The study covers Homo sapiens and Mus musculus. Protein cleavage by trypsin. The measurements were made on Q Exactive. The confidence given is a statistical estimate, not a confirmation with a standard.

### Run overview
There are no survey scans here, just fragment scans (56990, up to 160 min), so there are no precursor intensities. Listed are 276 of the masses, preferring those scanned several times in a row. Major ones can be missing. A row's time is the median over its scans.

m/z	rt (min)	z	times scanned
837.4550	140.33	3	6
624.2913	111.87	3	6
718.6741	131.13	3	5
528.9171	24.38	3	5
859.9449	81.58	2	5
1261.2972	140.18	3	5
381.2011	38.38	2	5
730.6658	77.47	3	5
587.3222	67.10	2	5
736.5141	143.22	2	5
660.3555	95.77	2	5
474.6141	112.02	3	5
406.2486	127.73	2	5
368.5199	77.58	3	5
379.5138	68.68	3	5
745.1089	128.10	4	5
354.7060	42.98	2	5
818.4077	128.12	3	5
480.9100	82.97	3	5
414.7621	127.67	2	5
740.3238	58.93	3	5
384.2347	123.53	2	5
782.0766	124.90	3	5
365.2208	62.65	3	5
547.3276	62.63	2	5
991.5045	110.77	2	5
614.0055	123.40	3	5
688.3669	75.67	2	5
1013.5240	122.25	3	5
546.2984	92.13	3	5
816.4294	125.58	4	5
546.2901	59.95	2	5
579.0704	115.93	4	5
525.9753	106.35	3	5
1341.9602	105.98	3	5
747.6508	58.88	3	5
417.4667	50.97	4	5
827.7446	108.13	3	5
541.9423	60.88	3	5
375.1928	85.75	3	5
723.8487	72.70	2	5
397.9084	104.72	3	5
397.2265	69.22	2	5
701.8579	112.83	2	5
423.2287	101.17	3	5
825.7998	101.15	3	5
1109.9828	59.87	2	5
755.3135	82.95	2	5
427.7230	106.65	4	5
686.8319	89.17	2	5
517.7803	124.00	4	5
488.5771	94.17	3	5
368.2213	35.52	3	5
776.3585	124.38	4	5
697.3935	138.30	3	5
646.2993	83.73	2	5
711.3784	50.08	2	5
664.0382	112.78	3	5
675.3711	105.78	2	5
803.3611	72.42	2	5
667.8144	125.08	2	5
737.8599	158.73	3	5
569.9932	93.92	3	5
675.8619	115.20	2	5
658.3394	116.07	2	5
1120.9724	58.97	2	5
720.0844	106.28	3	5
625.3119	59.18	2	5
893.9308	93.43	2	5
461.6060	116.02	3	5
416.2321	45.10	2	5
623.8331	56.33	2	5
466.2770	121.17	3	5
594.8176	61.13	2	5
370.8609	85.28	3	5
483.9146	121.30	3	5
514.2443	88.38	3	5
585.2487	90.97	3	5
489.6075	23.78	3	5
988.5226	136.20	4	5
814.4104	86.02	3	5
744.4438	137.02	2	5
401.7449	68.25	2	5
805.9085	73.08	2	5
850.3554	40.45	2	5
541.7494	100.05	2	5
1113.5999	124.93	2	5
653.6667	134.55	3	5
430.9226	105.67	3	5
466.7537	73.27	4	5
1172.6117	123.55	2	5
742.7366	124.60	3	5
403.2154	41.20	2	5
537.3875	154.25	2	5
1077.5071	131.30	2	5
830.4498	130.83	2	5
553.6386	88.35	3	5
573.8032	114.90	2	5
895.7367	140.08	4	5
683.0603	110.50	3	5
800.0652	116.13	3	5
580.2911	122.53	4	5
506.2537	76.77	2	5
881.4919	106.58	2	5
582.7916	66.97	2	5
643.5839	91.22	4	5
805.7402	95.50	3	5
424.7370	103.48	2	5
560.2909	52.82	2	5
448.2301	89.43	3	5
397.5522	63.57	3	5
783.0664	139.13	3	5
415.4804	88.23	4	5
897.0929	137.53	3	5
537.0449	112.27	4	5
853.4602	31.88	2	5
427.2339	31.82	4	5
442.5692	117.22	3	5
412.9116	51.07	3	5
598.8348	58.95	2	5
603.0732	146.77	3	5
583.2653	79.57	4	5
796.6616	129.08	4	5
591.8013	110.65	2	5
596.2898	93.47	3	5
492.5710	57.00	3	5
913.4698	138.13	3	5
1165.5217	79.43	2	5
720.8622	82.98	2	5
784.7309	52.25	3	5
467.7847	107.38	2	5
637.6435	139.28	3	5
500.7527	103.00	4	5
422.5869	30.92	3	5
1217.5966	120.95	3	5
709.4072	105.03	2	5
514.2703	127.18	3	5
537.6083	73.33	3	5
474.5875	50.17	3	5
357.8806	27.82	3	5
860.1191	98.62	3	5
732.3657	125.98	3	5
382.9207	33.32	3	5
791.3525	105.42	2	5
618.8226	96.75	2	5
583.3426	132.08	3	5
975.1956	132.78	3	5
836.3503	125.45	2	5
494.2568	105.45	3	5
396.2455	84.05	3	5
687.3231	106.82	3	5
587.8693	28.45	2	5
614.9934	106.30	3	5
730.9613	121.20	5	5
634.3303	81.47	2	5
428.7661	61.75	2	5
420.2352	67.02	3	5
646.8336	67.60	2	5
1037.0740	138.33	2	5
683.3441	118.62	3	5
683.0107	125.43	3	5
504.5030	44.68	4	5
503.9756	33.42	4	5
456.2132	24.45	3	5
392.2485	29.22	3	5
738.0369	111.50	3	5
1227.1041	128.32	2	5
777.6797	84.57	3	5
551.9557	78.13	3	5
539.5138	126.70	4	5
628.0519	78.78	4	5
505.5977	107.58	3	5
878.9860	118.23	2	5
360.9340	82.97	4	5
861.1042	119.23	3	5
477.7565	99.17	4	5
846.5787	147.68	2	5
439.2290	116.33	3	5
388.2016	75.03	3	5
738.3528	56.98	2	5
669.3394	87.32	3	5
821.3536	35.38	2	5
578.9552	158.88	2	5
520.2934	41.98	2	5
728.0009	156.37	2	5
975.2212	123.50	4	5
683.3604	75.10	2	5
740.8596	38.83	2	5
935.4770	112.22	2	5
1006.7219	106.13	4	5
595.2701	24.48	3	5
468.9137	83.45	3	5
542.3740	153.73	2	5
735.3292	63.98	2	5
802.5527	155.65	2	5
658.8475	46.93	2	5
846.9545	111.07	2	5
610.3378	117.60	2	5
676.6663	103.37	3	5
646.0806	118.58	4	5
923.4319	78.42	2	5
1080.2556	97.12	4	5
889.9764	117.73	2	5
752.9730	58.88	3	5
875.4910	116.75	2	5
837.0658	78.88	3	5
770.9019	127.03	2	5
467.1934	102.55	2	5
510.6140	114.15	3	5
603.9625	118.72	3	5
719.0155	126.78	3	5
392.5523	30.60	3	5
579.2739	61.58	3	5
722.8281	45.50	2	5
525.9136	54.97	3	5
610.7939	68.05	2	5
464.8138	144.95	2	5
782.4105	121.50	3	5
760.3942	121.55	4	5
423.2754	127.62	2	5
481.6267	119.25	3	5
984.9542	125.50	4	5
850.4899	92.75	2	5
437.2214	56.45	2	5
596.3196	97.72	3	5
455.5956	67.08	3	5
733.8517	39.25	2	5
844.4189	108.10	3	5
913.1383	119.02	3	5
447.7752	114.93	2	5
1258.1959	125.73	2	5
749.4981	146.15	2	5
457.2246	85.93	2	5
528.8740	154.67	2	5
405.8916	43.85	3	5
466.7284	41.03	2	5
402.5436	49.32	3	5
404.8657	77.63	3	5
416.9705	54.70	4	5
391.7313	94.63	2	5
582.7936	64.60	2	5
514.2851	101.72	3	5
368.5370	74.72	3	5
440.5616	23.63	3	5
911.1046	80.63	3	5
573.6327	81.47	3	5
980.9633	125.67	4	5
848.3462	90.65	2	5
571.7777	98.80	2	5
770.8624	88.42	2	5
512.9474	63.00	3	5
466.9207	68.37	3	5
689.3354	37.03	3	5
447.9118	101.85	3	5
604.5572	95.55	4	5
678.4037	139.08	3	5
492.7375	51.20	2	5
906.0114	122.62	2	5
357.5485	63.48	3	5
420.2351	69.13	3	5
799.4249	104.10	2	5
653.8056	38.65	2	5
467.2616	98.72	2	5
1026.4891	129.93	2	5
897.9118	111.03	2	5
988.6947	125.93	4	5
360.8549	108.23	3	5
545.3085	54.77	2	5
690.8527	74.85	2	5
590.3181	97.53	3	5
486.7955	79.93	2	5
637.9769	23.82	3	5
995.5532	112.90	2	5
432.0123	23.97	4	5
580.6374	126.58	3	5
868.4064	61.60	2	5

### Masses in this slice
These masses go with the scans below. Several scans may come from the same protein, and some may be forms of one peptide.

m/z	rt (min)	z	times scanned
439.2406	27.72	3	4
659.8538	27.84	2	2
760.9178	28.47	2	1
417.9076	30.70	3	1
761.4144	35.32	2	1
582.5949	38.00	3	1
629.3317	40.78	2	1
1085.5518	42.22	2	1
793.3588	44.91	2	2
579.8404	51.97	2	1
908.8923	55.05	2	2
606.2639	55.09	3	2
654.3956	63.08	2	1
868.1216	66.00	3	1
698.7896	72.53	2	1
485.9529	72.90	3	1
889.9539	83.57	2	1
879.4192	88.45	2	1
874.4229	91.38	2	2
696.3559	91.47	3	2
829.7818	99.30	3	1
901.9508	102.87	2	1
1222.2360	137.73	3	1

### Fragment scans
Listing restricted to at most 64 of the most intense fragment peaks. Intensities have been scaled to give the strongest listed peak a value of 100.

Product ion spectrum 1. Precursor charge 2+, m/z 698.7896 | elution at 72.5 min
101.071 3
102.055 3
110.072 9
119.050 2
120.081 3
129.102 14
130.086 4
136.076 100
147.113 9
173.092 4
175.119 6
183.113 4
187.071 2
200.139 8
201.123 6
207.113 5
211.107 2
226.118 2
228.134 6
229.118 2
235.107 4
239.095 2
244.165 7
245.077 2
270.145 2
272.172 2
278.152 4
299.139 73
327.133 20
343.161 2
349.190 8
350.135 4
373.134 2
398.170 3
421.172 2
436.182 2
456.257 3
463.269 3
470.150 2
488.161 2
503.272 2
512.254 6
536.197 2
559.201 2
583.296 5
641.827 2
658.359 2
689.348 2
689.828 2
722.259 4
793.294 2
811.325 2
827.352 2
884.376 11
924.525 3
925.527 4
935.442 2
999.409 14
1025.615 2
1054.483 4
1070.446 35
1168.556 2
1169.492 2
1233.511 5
Sequence: YYADGEDAYAMK, confident
From: N-alpha-acetyltransferase 10 (NAA10, P41227) (or a close relative)
Annotation: 136.076 Imm-Y; 299.139 a2; 1070.446 y10; 327.133 b2; 129.102 y1-H2O; 999.409 y9; 884.376 y8; 147.113 y1; 349.190 y3; 512.254 y4; 583.296 y5; 1233.511 y11; 207.113 internal YA-CO; 278.152 y2; 350.135 internal YAD; 235.107 internal YA; 130.086 y1-NH3; 102.055 Imm-E; 398.170 b3; 373.134 internal ADGE; 187.071 internal AD; 245.077 internal ED; 421.172 internal DAYA; 827.352 y7

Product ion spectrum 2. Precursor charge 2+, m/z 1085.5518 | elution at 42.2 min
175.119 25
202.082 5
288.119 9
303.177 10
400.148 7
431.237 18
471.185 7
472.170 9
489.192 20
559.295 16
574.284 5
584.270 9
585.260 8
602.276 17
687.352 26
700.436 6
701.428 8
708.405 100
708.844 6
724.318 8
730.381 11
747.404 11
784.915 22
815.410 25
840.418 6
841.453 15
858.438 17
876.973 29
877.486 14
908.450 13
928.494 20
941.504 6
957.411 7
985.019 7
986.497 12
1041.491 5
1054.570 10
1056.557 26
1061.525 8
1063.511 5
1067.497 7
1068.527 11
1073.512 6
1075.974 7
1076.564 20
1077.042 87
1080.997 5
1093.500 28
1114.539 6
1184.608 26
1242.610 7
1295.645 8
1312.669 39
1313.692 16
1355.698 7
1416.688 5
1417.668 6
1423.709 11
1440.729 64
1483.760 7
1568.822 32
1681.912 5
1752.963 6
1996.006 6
Sequence: SNSEALKQQQQLQQQQQR, confident
From: Misshapen-like kinase 1 (MINK1, Q8N4C8)
Annotation: 1077.042 prec-NH3++; 1440.729 y11; 1312.669 y10; 1568.822 y12; 876.973 y14++; 1056.557 y8; 1184.608 y9; 687.352 y5; 815.410 y6; 175.119 y1; 784.915 y12++; 489.192 b5; 1076.564 prec-H2O++; 928.494 y7; 431.237 y3; 602.276 b6; 858.438 b8; 559.295 y4; 841.453 y13++; 986.497 b9; 1423.709 y11-NH3; 730.381 b7; 303.177 y2; 472.170 b5-NH3; 584.270 b6-H2O; 288.119 internal SEA; 1295.645 y10-NH3; 585.260 b6-NH3; 400.148 b4-H2O; 985.019 y16++; 1242.610 b11; 471.185 b5-H2O; 1355.698 b12; 1483.760 b13; 1752.963 y14; 840.418 b8-H2O; 941.504 y15++; 1114.539 b10; 1996.006 b17; 1681.912 y13; 574.284 a6; 202.082 b2

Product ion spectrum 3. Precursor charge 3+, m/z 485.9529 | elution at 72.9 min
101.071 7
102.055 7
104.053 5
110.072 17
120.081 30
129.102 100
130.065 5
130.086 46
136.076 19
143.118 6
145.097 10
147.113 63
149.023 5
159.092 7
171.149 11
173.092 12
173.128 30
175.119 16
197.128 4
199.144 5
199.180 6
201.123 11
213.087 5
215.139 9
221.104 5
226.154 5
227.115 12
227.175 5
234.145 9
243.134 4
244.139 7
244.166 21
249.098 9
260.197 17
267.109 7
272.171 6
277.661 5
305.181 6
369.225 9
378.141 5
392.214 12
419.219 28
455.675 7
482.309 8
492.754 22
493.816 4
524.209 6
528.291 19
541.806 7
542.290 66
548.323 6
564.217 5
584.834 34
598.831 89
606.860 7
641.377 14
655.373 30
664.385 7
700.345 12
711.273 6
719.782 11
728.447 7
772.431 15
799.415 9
Sequence: SRPGRPADFVLLK, confident
From: Misshapen-like kinase 1 (MINK1, Q8N4C8)
Annotation: 129.102 y1-H2O; 598.831 b11++; 542.290 b10++; 147.113 y1; 130.086 y1-NH3; 655.373 b12++; 120.081 Imm-F; 419.219 b8++; 492.754 b9++; 260.197 y2; 227.115 b2-NH3; 606.860 y11++; 244.139 b2; 199.180 internal LL-CO; 277.661 b5++; 227.175 internal LL

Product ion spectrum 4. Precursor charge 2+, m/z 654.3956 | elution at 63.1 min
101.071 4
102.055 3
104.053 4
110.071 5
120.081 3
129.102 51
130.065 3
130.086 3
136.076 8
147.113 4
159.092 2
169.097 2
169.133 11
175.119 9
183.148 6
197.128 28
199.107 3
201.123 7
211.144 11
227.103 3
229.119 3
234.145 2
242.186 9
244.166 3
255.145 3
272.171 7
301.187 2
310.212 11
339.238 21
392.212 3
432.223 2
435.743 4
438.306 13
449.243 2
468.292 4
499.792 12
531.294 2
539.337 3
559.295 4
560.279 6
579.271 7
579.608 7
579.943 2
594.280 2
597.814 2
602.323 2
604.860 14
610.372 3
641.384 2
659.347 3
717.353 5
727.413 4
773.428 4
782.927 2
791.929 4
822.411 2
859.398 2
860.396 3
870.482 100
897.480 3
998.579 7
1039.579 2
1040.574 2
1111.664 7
Sequence: VPLKPYAAPVPR, confident
From: Misshapen-like kinase 1 (MINK1, Q8N4C8)
Annotation: 870.482 y8; 197.128 b2; 339.238 internal PLK; 604.860 y11++; 438.306 b4; 499.792 y9++; 310.212 b3; 169.133 a2; 211.144 internal PL; 175.119 y1; 242.186 internal LK; 136.076 Imm-Y; 272.171 y2; 1111.664 y10; 998.579 y9; 183.148 internal PL-CO; 468.292 y4; 435.743 y8++; 773.428 y7; 255.145 y2-NH3; 610.372 y6; 169.097 internal AP

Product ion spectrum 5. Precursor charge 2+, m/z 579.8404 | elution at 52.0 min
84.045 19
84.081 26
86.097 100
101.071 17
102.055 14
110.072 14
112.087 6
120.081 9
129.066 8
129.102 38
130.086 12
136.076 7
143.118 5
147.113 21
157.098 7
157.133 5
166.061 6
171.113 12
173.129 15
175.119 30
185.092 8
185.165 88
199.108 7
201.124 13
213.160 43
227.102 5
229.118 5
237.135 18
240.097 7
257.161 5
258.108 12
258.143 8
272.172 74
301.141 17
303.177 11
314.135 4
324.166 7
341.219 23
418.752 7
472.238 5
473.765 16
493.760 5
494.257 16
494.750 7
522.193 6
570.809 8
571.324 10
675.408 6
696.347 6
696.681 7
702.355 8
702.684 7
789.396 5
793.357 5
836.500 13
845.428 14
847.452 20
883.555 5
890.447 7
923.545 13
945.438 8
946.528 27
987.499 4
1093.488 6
Sequence: LVVGDSLKAEK, probable
From: Protein PRRC2A (PRRC2A, P48634)
Annotation: 86.097 Imm-L/I; 185.165 a2; 213.160 b2; 129.102 y1-H2O; 946.528 y9; 84.081 Imm-K-NH3; 147.113 y1; 847.452 y8; 84.045 Imm-E-H2O; 473.765 y9++; 102.055 Imm-E; 130.086 y1-NH3; 571.324 prec-NH3++; 258.143 y2-H2O; 675.408 y6

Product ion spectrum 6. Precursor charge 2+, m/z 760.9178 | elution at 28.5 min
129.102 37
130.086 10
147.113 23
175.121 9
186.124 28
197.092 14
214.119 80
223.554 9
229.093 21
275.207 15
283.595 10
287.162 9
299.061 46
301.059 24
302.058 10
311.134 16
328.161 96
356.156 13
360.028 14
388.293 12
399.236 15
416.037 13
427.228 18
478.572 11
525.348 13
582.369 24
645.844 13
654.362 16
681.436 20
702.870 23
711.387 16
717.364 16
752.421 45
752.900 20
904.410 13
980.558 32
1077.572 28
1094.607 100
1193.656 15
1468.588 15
Sequence: VNNVNGNQVGHLKK, confident
From: Helicase-like transcription factor (HLTF, Q14527)
Annotation: 1094.607 y10; 328.161 b3; 214.119 b2; 129.102 y1-H2O; 980.558 y9; 1077.572 y10-NH3; 186.124 a2; 582.369 y5; 702.870 y13-NH3++; 147.113 y1; 229.093 internal NN; 681.436 y6; 427.228 b4; 311.134 b3-NH3; 711.387 y13++; 654.362 y12++; 275.207 y2; 399.236 a4; 1193.656 y11; 197.092 b2-NH3; 525.348 y4; 645.844 y12-NH3++; 388.293 y3; 130.086 y1-NH3

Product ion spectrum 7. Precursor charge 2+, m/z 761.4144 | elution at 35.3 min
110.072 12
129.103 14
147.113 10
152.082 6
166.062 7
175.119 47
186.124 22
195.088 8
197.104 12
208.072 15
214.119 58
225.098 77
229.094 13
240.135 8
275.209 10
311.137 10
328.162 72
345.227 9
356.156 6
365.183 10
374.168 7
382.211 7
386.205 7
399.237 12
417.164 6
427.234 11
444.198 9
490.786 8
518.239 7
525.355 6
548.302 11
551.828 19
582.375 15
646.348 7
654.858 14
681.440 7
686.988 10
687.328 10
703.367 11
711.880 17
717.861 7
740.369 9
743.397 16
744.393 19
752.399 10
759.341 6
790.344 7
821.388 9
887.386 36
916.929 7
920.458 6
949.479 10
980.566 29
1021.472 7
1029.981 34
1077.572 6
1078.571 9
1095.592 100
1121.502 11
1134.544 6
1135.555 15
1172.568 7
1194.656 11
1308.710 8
Relative to scan 6, the neutral mass is about 0.99 Da heavier. Recurring here: that scan's b3, b4, y1, y2, y4, y5, y6 and y9. Moved by the same mass, divided by the ion's charge: that scan's y10 to 1095.592, y11 to 1194.656, y12++ to 654.858, y13++ to 711.880.
Sequence: VNNVN[Deamidated]GNQVGHLKK, confident
From: Helicase-like transcription factor (HLTF, Q14527)
Annotation: 1095.592 y10; 328.162 b3; 214.119 b2; 980.566 y9; 186.124 a2; 711.880 y13++; 582.375 y5; 654.858 y12++; 129.103 y1-H2O; 229.094 internal NN; 399.237 a4; 110.072 Imm-H; 548.302 y10++; 427.234 b4; 703.367 y13-NH3++; 1194.656 y11; 275.209 y2; 752.399 prec-H2O++; 147.113 y1; 311.137 b3-NH3; 1078.571 y10-NH3; 1308.710 y12; 490.786 y9++; 195.088 internal GH; 646.348 y12-NH3++; 681.440 y6; 525.355 y4; 1134.544 b11

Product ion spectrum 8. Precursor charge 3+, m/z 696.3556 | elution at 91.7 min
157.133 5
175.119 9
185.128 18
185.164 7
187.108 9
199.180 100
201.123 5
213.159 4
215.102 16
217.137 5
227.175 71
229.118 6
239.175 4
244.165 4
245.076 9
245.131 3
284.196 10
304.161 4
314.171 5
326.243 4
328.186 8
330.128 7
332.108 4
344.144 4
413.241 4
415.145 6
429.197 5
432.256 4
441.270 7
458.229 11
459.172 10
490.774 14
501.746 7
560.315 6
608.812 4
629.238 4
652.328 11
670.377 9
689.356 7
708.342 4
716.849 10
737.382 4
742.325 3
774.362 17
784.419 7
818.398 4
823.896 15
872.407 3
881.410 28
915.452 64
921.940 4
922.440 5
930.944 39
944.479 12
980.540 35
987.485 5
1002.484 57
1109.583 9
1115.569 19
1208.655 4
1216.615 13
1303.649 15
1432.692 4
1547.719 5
Sequence: LLVDVDESTLSPEEQKER, confident
From: Splicing factor 3B subunit 1 (SF3B1, O75533)
Annotation: 199.180 a2; 227.175 b2; 915.452 y7; 1002.484 y8; 930.944 y16++; 881.410 y15++; 1115.569 y9; 774.362 y13++; 215.102 internal VD; 1303.649 y11; 823.896 y14++; 1216.615 y10; 458.229 y7++; 652.328 y11++; 459.172 internal DVDE; 716.849 y12++; 245.076 internal DE; 187.108 internal VD-CO; 175.119 y1; 328.186 internal LVD; 185.164 internal LV-CO; 441.270 b4; 501.746 y8++; 330.128 internal DVD; 689.356 y5; 560.315 y4; 314.171 internal VDV; 1547.719 y13; 987.485 y17++; 922.440 y16-H2O++ isotope; 429.197 internal VDVD; 201.123 internal LS; 326.243 b3; 432.256 y3; 304.161 y2; 344.144 internal VDE; 332.108 internal DES; 213.159 internal LV; 608.812 y10++; 1432.692 y12; 921.940 y16-H2O++; 708.342 y12-NH3++; 818.398 y6; 872.407 y15-H2O++

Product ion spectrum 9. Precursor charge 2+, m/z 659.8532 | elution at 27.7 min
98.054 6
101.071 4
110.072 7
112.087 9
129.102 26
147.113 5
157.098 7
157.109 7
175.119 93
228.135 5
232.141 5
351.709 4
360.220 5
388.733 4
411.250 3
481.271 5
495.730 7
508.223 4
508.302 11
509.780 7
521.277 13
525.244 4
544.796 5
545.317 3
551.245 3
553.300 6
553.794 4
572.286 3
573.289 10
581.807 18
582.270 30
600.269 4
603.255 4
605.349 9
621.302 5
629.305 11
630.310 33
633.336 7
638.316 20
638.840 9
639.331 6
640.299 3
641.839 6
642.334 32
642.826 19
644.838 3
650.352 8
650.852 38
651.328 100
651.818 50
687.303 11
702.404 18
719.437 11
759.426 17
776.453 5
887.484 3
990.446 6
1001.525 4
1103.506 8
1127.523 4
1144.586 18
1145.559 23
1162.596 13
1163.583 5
Sequence: GVGSGGQGPPPPRR, confident
From: Protein PRRC2A (PRRC2A, P48634)
Annotation: 175.119 y1; 650.852 prec-H2O++; 582.270 b8-H2O; 129.102 a2; 702.404 y6-NH3; 581.807 y12++; 1144.586 b13; 759.426 y7-NH3; 1162.596 y12; 508.302 y4-NH3; 719.437 y6; 573.289 y12-NH3++; 112.087 Imm-R-NH3; 605.349 y5-NH3; 509.780 y10++; 157.098 b2; 157.109 y1-H2O; 553.300 y11++; 776.453 y7; 481.271 y9++; 388.733 y7++; 600.269 b8; 525.244 b7-H2O; 1001.525 y10-NH3; 101.071 Imm-Q; 411.250 y3-NH3; 887.484 y8-NH3; 545.317 internal PPPPR

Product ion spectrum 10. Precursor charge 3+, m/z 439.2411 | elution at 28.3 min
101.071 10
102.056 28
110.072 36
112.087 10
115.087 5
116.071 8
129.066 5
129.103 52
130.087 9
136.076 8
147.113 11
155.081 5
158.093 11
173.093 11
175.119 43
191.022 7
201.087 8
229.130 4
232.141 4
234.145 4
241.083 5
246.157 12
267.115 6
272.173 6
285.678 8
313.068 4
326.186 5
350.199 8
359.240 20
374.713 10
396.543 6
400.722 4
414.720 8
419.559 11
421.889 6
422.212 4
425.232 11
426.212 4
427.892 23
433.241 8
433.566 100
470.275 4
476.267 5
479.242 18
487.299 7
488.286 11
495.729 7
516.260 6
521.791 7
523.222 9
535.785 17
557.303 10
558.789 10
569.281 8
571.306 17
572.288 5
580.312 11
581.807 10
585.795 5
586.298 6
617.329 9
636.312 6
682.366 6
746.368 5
Sequence: RQVSVEEAKNR, possible
From: Ras-related protein Ral-A (RALA, P11233), if the peptide is right
Annotation: 433.566 prec-NH3+++; 175.119 y1; 102.056 Imm-E; 571.306 b10++; 488.286 y4; 580.312 y10++; 158.093 y1-NH3; 101.071 Imm-Q; 112.087 Imm-R-NH3; 617.329 y5; 414.720 b7++; 350.199 b6++; 433.241 prec-H2O+++; 746.368 y6

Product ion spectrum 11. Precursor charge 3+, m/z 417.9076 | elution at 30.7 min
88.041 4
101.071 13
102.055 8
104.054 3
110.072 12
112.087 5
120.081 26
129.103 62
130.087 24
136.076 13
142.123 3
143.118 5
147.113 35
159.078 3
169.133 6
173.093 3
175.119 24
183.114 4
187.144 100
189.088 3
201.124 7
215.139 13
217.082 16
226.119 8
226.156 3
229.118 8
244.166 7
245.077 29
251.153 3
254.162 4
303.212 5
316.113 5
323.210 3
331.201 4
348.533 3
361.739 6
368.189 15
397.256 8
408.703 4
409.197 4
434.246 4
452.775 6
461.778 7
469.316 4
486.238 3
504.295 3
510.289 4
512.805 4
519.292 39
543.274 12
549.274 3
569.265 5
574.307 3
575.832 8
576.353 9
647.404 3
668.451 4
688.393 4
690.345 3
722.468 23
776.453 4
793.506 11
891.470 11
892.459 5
Sequence: TLDEAPRPPKK, confident
From: Misshapen-like kinase 1 (MINK1, Q8N4C8)
Annotation: 187.144 a2; 129.103 y1-H2O; 519.292 y9++; 147.113 y1; 245.077 internal DE; 130.087 y1-NH3; 722.468 y6; 217.082 internal DE-CO; 215.139 b2; 793.506 y7; 397.256 y7++; 575.832 y10++; 229.118 internal LD; 102.055 Imm-E; 461.778 y8++; 201.124 internal LD-CO; 361.739 y6++; 452.775 y8-H2O++; 316.113 internal DEA; 112.087 Imm-R-NH3; 469.316 y4; 510.289 y9-H2O++; 88.041 Imm-D; 254.162 internal PR; 323.210 internal PPK; 226.156 internal PK

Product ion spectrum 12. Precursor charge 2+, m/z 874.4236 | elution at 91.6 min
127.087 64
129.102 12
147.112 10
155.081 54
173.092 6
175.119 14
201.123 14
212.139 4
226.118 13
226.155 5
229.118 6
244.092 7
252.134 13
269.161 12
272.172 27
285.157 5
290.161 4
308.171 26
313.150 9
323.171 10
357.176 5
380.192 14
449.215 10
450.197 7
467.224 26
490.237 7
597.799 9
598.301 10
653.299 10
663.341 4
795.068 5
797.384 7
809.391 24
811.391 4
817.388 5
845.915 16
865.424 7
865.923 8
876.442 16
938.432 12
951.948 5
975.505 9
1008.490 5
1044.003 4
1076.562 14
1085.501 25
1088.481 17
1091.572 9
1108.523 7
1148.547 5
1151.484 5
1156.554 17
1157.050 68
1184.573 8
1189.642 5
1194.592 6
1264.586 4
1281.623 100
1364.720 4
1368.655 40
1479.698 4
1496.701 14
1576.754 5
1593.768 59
Sequence: GPPQSPVFEGVYNNSR, confident
From: Ataxin-2-like protein (ATXN2L, Q8WWM7)
Annotation: 1281.623 y11; 127.087 a2; 1593.768 y14; 155.081 b2; 1368.655 y12; 467.224 b5; 1085.501 y9; 809.391 y7; 845.915 y15++; 380.192 b4; 175.119 y1; 1496.701 y13; 226.118 internal PQ; 252.134 b3; 938.432 y8; 653.299 y5; 449.215 b5-H2O; 323.171 internal PPQ; 313.150 internal PQS; 865.923 prec-H2O++ isotope; 1184.573 y10; 450.197 b5-NH3; 797.384 y14++; 865.424 prec-H2O++; 490.237 y4; 663.341 b7; 1479.698 y13-NH3; 1264.586 y11-NH3

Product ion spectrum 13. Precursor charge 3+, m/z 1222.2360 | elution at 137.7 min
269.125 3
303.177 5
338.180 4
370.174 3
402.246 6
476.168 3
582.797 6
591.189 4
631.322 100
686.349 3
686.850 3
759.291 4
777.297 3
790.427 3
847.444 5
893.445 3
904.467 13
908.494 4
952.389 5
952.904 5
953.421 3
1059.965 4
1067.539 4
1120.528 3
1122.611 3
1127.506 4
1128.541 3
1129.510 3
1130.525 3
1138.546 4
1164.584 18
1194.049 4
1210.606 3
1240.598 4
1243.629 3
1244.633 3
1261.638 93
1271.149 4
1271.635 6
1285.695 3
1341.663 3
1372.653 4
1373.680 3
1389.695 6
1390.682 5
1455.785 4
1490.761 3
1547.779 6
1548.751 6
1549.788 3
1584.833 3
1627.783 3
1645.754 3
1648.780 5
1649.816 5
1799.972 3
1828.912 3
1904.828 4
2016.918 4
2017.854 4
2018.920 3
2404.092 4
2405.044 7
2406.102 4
Sequence: SDGDTDSVSTMVVHDVEEITGTQPPYGGGTMVVQR, probable
From: Misshapen-like kinase 1 (MINK1, Q8N4C8)
Annotation: 631.322 y12++; 1261.638 y12; 1164.584 y11; 904.467 y9; 582.797 y11++; 402.246 y3; 1547.779 y15; 1389.695 y13; 847.444 y8; 303.177 y2; 952.389 b18++; 591.189 b6; 1372.653 y13-NH3; 1067.539 y10; 759.291 b8-H2O; 686.850 y13-H2O++ isotope; 1341.663 y25-H2O++; 1244.633 y12-H2O isotope; 777.297 b8; 1490.761 y14; 1129.510 b22-H2O++; 476.168 b5; 686.349 y13-H2O++; 1243.629 y12-H2O; 790.427 y7

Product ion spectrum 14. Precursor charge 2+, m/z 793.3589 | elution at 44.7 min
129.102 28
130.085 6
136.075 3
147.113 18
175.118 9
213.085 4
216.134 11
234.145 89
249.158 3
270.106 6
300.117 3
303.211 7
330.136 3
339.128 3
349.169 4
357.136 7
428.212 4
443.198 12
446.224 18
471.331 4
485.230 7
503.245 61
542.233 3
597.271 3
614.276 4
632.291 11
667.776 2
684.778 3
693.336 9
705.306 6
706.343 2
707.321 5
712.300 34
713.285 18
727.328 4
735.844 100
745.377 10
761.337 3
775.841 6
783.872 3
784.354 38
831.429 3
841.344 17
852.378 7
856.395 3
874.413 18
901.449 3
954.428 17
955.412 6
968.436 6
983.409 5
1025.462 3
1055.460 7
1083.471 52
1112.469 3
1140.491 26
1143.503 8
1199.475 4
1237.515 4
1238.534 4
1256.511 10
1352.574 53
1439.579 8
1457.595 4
Sequence: DGGGRGPDELEGPDSK, confident
From: Protein PRRC2A (PRRC2A, P48634)
Annotation: 735.844 y15++; 234.145 y2; 503.245 y5; 1352.574 b14; 1083.471 b11; 784.354 prec-H2O++; 712.300 b8; 129.102 y1-H2O; 1140.491 b12; 446.224 y4; 147.113 y1; 874.413 y8; 841.344 b9; 954.428 b10; 443.198 b5; 216.134 y2-H2O; 632.291 y6; 745.377 y7; 1143.503 y11; 485.230 y5-H2O; 270.106 internal GPD; 130.085 y1-NH3; 727.328 y15-NH3++; 213.085 internal PD; 614.276 y6-H2O; 428.212 y4-H2O; 349.169 y3; 300.117 internal PDS; 597.271 b7; 856.395 y8-H2O; 542.233 b11++; 667.776 b14-H2O++

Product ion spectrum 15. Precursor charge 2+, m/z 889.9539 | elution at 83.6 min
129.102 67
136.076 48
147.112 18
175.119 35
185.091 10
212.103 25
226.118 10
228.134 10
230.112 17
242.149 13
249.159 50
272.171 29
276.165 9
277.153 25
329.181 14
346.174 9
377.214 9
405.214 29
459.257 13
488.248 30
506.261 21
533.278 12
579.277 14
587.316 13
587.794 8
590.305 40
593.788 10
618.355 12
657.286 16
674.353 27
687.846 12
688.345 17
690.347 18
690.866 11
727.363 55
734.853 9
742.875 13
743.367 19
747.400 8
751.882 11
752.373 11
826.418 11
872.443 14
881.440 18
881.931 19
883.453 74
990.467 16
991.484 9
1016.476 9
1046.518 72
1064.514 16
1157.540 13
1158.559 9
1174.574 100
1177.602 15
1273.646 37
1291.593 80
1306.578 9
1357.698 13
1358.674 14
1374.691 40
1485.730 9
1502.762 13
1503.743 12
Sequence: YLQTVQYGVHGNFPR, confident
From: Helicase-like transcription factor (HLTF, Q14527)
Annotation: 1174.574 y10; 883.453 y8; 1046.518 y9; 727.363 y6; 249.159 a2; 136.076 Imm-Y; 590.305 y5; 1374.691 y12; 1273.646 y11; 175.119 y1; 488.248 b4-H2O; 405.214 b3; 272.171 y2; 277.153 b2; 212.103 internal QT-H2O; 506.261 b4; 743.367 y13-NH3++; 881.440 prec-NH3++; 230.112 internal QT; 688.345 y12++ isotope; 329.181 internal QTV; 579.277 y10-NH3++; 1157.540 y10-NH3; 242.149 internal LQ; 742.875 y13-H2O++; 1502.762 y13; 587.316 b5-H2O; 533.278 y4; 687.846 y12++; 751.882 y13++; 228.134 internal VQ; 377.214 a3; 1485.730 y13-NH3; 587.794 y10++

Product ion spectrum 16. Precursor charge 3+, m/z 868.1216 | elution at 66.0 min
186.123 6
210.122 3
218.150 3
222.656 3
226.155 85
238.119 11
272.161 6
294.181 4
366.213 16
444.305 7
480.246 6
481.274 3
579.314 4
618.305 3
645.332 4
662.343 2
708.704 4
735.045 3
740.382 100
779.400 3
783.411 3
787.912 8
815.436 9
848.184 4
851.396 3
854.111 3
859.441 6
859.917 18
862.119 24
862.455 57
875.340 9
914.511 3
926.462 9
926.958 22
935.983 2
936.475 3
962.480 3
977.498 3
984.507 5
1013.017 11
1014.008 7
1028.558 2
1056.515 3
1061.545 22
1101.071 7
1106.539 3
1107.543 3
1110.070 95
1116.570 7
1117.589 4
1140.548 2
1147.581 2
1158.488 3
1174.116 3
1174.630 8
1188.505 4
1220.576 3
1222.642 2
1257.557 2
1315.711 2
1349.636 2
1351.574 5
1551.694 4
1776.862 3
Sequence: GTPKPPGPPAQPPGPPNASSNPDLRR, probable
From: Misshapen-like kinase 1 (MINK1, Q8N4C8)
Annotation: 1110.070 y22++; 226.155 internal PK; 862.455 prec-NH3+++; 862.119 prec-H2O+++; 1061.545 y21++; 366.213 b4-H2O; 1013.017 y20++; 238.119 b3-H2O; 815.436 y24+++; 787.912 y15++; 1014.008 b22-NH3++; 1101.071 y22-H2O++; 444.305 y3; 984.507 y19++; 1174.116 y23++; 222.656 y3++; 779.400 y15-NH3++; 481.274 b5; 1028.558 b11; 662.343 y12++; 935.983 y18++
Likely co-fragmented peptide: GKSDENEDPSVVGEFK (2+), giving 186.123 b2; 294.181 y2; 480.246 y4; 579.314 y5; 875.340 b8; 977.498 y9; 1106.539 y10; 1158.488 b11; 1220.576 y11; 1257.557 b12

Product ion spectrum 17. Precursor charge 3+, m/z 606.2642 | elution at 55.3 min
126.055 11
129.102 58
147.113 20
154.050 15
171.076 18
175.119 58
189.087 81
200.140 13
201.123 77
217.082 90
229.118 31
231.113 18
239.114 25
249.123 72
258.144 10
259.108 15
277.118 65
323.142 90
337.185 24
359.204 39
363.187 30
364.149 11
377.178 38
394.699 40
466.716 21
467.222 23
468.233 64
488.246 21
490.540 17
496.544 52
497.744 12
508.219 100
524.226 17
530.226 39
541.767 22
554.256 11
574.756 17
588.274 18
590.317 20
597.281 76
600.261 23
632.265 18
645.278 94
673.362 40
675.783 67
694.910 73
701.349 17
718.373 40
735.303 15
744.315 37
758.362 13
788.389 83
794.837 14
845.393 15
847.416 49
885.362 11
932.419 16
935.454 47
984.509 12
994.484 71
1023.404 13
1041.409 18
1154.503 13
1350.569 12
Sequence: DLTHSDSESSLHMSDR, confident
From: Stromal interaction molecule 1 (STIM1, Q13586)
Annotation: 508.219 y4; 645.278 y5; 323.142 y5++; 201.123 a2; 675.783 y12++; 175.119 y1; 496.544 y13+++; 530.226 y14+++; 377.178 y3; 744.315 y13++; 229.118 b2; 600.261 prec-H2O+++; 467.222 b4; 466.716 y8++; 1041.409 b10-H2O; 632.265 y11++; 574.756 y10++; 932.419 y8; 845.393 y7; 735.303 y13-H2O++; 794.837 y14++; 758.362 y6; 1154.503 b11-H2O; 1350.569 y12; 554.256 b5; 885.362 b8
Likely co-fragmented peptide: SEFEQNLSEK (2+), giving 147.113 y1; 217.082 b2; 363.187 y3; 364.149 b3; 590.317 y5; 718.373 y6; 847.416 y7; 994.484 y8

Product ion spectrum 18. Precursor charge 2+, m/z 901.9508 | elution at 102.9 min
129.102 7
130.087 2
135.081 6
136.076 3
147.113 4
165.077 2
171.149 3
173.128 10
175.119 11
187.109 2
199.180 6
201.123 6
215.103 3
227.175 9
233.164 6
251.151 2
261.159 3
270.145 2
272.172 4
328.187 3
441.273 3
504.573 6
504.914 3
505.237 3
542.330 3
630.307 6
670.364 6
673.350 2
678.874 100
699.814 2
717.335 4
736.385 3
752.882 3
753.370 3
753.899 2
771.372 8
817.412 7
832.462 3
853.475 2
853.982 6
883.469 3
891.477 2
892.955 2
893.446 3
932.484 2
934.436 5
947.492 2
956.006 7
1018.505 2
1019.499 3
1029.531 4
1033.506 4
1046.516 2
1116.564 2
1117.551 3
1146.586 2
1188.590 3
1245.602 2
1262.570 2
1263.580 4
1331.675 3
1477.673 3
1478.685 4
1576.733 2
Sequence: unassigned

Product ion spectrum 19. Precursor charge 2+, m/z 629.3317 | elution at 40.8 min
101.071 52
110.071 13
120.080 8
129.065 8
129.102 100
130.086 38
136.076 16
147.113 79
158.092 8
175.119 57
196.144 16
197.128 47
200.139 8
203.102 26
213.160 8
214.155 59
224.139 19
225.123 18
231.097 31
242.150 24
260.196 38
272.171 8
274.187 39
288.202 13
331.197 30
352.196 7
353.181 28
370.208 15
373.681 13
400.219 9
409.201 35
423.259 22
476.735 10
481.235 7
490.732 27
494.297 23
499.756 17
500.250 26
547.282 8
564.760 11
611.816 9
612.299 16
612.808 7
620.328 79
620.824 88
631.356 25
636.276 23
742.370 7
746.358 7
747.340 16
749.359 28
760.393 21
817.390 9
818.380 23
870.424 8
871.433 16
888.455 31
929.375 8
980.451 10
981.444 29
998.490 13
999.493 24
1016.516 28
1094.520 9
Sequence: QLQQEHAYLK, confident
From: Misshapen-like kinase 1 (MINK1, Q8N4C8)
Annotation: 129.102 y1-H2O; 620.824 prec-NH3++; 620.328 prec-H2O++; 147.113 y1; 214.155 a2; 101.071 a1; 130.086 y1-NH3; 260.196 y2; 409.201 b7-H2O++; 888.455 y7; 981.444 b8-NH3; 1016.516 y8; 353.181 b3-NH3; 490.732 b8-H2O++; 500.250 y8-NH3++; 631.356 y5; 999.493 y8-NH3; 242.150 b2; 494.297 y4; 818.380 b7-NH3; 423.259 y3; 760.393 y6; 224.139 b2-H2O; 225.123 b2-NH3; 499.756 y8-H2O++; 747.340 b6-NH3; 136.076 Imm-Y; 871.433 y7-NH3; 370.208 b3; 373.681 b6-H2O++; 110.071 Imm-H; 980.451 b8-H2O; 817.390 b7-H2O; 1094.520 b9-NH3; 481.235 b4-NH3; 746.358 b6-H2O; 352.196 b3-H2O

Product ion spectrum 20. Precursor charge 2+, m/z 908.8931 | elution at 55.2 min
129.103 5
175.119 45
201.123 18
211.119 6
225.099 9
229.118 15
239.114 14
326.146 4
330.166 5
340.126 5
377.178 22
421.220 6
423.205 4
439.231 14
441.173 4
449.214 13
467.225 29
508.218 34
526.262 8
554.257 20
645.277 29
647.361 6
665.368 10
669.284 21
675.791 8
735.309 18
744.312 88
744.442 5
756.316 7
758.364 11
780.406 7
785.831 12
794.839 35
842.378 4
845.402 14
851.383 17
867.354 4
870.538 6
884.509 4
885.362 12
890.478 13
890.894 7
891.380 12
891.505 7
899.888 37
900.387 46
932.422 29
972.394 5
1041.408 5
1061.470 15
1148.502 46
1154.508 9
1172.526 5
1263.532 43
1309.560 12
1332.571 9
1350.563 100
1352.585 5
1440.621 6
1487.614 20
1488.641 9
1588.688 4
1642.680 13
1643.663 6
The same neutral mass as scan 17, at another charge and at about the same time. Recurring here: scan 17's y5, y6, y7, y8, y12, y12++, y13++ and y14++.
Sequence: DLTHSDSESSLHMSDR, confident
From: Stromal interaction molecule 1 (STIM1, Q13586)
Annotation: 1350.563 y12; 744.312 y13++; 900.387 prec-NH3++; 1148.502 y10; 175.119 y1; 1263.532 y11; 899.888 prec-H2O++; 794.839 y14++; 508.218 y4; 645.277 y5; 932.422 y8; 467.225 b4; 377.178 y3; 669.284 b6; 554.257 b5; 1487.614 y13; 201.123 a2; 735.309 y13-H2O++; 851.383 y15++; 229.118 b2; 1061.470 y9; 239.114 internal TH; 845.402 y7; 439.231 a4; 449.214 b4-H2O; 1642.680 b15; 1309.560 b12; 785.831 y14-H2O++; 885.362 b8; 758.364 y6; 225.099 internal HS; 1154.508 b11-H2O; 675.791 y12++; 526.262 a5; 756.316 b7; 1440.621 b13; 211.119 internal TH-CO; 330.166 b3; 972.394 b9; 1041.408 b10-H2O; 340.126 internal HSD; 441.173 internal THSD; 867.354 b8-H2O; 326.146 internal THS; 1588.688 y14; 842.378 y15-H2O++

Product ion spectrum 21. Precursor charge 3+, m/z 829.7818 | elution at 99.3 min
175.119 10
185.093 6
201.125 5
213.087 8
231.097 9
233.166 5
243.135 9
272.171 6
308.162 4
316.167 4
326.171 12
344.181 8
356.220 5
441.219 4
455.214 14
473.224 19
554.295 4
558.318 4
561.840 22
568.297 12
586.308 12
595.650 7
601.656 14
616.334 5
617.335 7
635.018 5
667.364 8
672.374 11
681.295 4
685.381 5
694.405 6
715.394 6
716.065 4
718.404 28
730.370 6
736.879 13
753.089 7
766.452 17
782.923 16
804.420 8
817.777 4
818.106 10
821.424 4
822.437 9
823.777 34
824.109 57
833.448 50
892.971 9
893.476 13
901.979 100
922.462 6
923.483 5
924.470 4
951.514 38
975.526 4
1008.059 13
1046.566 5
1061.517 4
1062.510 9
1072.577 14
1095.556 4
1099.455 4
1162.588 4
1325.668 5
Sequence: ETIELVHTEPTDVAQLPSRVPR, confident
From: Twinfilin-2 (TWF2, Q6IBS0)
Annotation: 901.979 y16++; 824.109 prec-NH3+++; 833.448 y15++; 951.514 y17++; 823.777 prec-H2O+++; 718.404 y13++; 561.840 y10++; 473.224 b4; 782.923 y14++; 455.214 b4-H2O; 1072.577 y19++; 893.476 y16-H2O++ isotope; 1008.059 y18++; 586.308 b5; 326.171 b3-H2O; 568.297 b5-H2O; 175.119 y1; 892.971 y16-H2O++; 243.135 internal IE; 231.097 b2; 822.437 b7; 667.364 b6-H2O; 213.087 b2-H2O; 804.420 b7-H2O; 344.181 b3; 694.405 y6-NH3; 272.171 y2; 185.093 internal PS; 923.483 b8; 685.381 b6; 356.220 y6++

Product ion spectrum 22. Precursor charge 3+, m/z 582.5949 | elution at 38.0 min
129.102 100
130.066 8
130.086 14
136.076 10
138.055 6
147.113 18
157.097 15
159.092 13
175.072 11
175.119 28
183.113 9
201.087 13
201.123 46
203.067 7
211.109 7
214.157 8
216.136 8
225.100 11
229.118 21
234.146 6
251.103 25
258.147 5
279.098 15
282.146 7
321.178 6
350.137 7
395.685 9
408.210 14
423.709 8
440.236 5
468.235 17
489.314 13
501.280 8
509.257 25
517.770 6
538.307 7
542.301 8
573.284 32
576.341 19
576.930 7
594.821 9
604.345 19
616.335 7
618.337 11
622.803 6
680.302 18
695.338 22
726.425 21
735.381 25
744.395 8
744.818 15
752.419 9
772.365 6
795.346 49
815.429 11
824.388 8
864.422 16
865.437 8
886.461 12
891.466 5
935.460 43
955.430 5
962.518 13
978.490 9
Sequence: DSEKKSDMEWTSSSK as its M+1 isotope, confident
From: Helicase-like transcription factor (HLTF, Q14527)
Annotation: 129.102 y1-H2O; 509.257 y5; 695.338 y6; 147.113 y1; 408.210 y4; 130.086 y1-NH3; 159.092 Imm-W; 175.072 a2; 395.685 b7++; 824.388 y7; 216.136 y2-H2O; 203.067 b2; 321.178 y3; 234.146 y2; 955.430 y8

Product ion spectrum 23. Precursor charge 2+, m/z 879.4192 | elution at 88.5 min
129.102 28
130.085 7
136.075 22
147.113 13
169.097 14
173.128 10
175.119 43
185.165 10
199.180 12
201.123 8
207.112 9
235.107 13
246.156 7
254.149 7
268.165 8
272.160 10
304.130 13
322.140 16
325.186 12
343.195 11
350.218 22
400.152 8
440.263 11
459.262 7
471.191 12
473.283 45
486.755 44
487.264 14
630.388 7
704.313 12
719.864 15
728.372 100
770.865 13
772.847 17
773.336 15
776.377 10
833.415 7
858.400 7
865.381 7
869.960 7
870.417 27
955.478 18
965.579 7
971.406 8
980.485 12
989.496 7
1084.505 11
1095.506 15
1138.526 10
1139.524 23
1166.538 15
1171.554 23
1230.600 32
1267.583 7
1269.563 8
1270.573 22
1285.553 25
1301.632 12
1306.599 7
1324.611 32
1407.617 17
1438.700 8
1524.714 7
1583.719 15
Sequence: [Acetyl]-MEPAVSEPMRDQVAR, confident
From: Sterol-4-alpha-carboxylate 3-dehydrogenase, decarboxylating (NSDHL, Q15738)
Annotation: 728.372 y13++; 473.283 y4; 486.755 y8++; 175.119 y1; 870.417 prec-H2O++; 1285.553 b11; 1171.554 y10-NH3; 955.478 y8-NH3; 719.864 y13-NH3++; 1583.719 b14; 169.097 internal PA; 471.191 b4; 400.152 b3; 268.165 internal PAV; 1438.700 y13-NH3; 246.156 y2; 865.381 b8-H2O

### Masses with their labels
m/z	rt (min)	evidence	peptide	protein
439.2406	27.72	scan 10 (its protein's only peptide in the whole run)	RQVSVEEAKNR (only a guess)	RALA, if the peptide is right (rests on one peptide)
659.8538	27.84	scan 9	GVGSGGQGPPPPRR	PRRC2A
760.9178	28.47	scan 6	VNNVNGNQVGHLKK	HLTF
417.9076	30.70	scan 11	TLDEAPRPPKK	MINK1
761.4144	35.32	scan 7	VNNVN[Deamidated]GNQVGHLKK	HLTF
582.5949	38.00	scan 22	DSEKKSDMEWTSSSK as its M+1 isotope	HLTF
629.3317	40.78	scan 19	QLQQEHAYLK	MINK1
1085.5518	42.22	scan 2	SNSEALKQQQQLQQQQQR	MINK1
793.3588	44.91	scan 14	DGGGRGPDELEGPDSK	PRRC2A
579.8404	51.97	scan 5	LVVGDSLKAEK	PRRC2A
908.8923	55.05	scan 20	DLTHSDSESSLHMSDR	STIM1
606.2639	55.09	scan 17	DLTHSDSESSLHMSDR	STIM1
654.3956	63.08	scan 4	VPLKPYAAPVPR	MINK1
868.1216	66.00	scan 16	GTPKPPGPPAQPPGPPNASSNPDLRR	MINK1
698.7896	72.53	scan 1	YYADGEDAYAMK	NAA10 (or a close relative)
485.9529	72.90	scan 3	SRPGRPADFVLLK	MINK1
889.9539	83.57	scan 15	YLQTVQYGVHGNFPR	HLTF
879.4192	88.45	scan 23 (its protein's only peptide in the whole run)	[Acetyl]-MEPAVSEPMRDQVAR	NSDHL (rests on one peptide)
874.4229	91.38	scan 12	GPPQSPVFEGVYNNSR	ATXN2L
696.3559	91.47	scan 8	LLVDVDESTLSPEEQKER	SF3B1
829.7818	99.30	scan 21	ETIELVHTEPTDVAQLPSRVPR	TWF2
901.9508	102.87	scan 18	unknown	-
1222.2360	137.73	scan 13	SDGDTDSVSTMVVHDVEEITGTQPPYGGGTMVVQR	MINK1

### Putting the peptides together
- Scans 2, 3, 4, 11, 13, 16 and 19: 7 peptides of Misshapen-like kinase 1 (MINK1, Q8N4C8). These scans cover residues 364-381, 468-477, 587-598, 714-739, 794-806, 809-819 and 856-890 of its 1332 residues.
- Scans 5, 9 and 14: 3 peptides of Protein PRRC2A (PRRC2A, P48634). These scans cover residues 209-224, 905-918 and 1773-1783 of its 2157 residues.
- Scans 6, 7, 15 and 22: 3 peptides of Helicase-like transcription factor (HLTF, Q14527). These scans cover residues 13-27, 100-113 and 820-834 of its 1009 residues.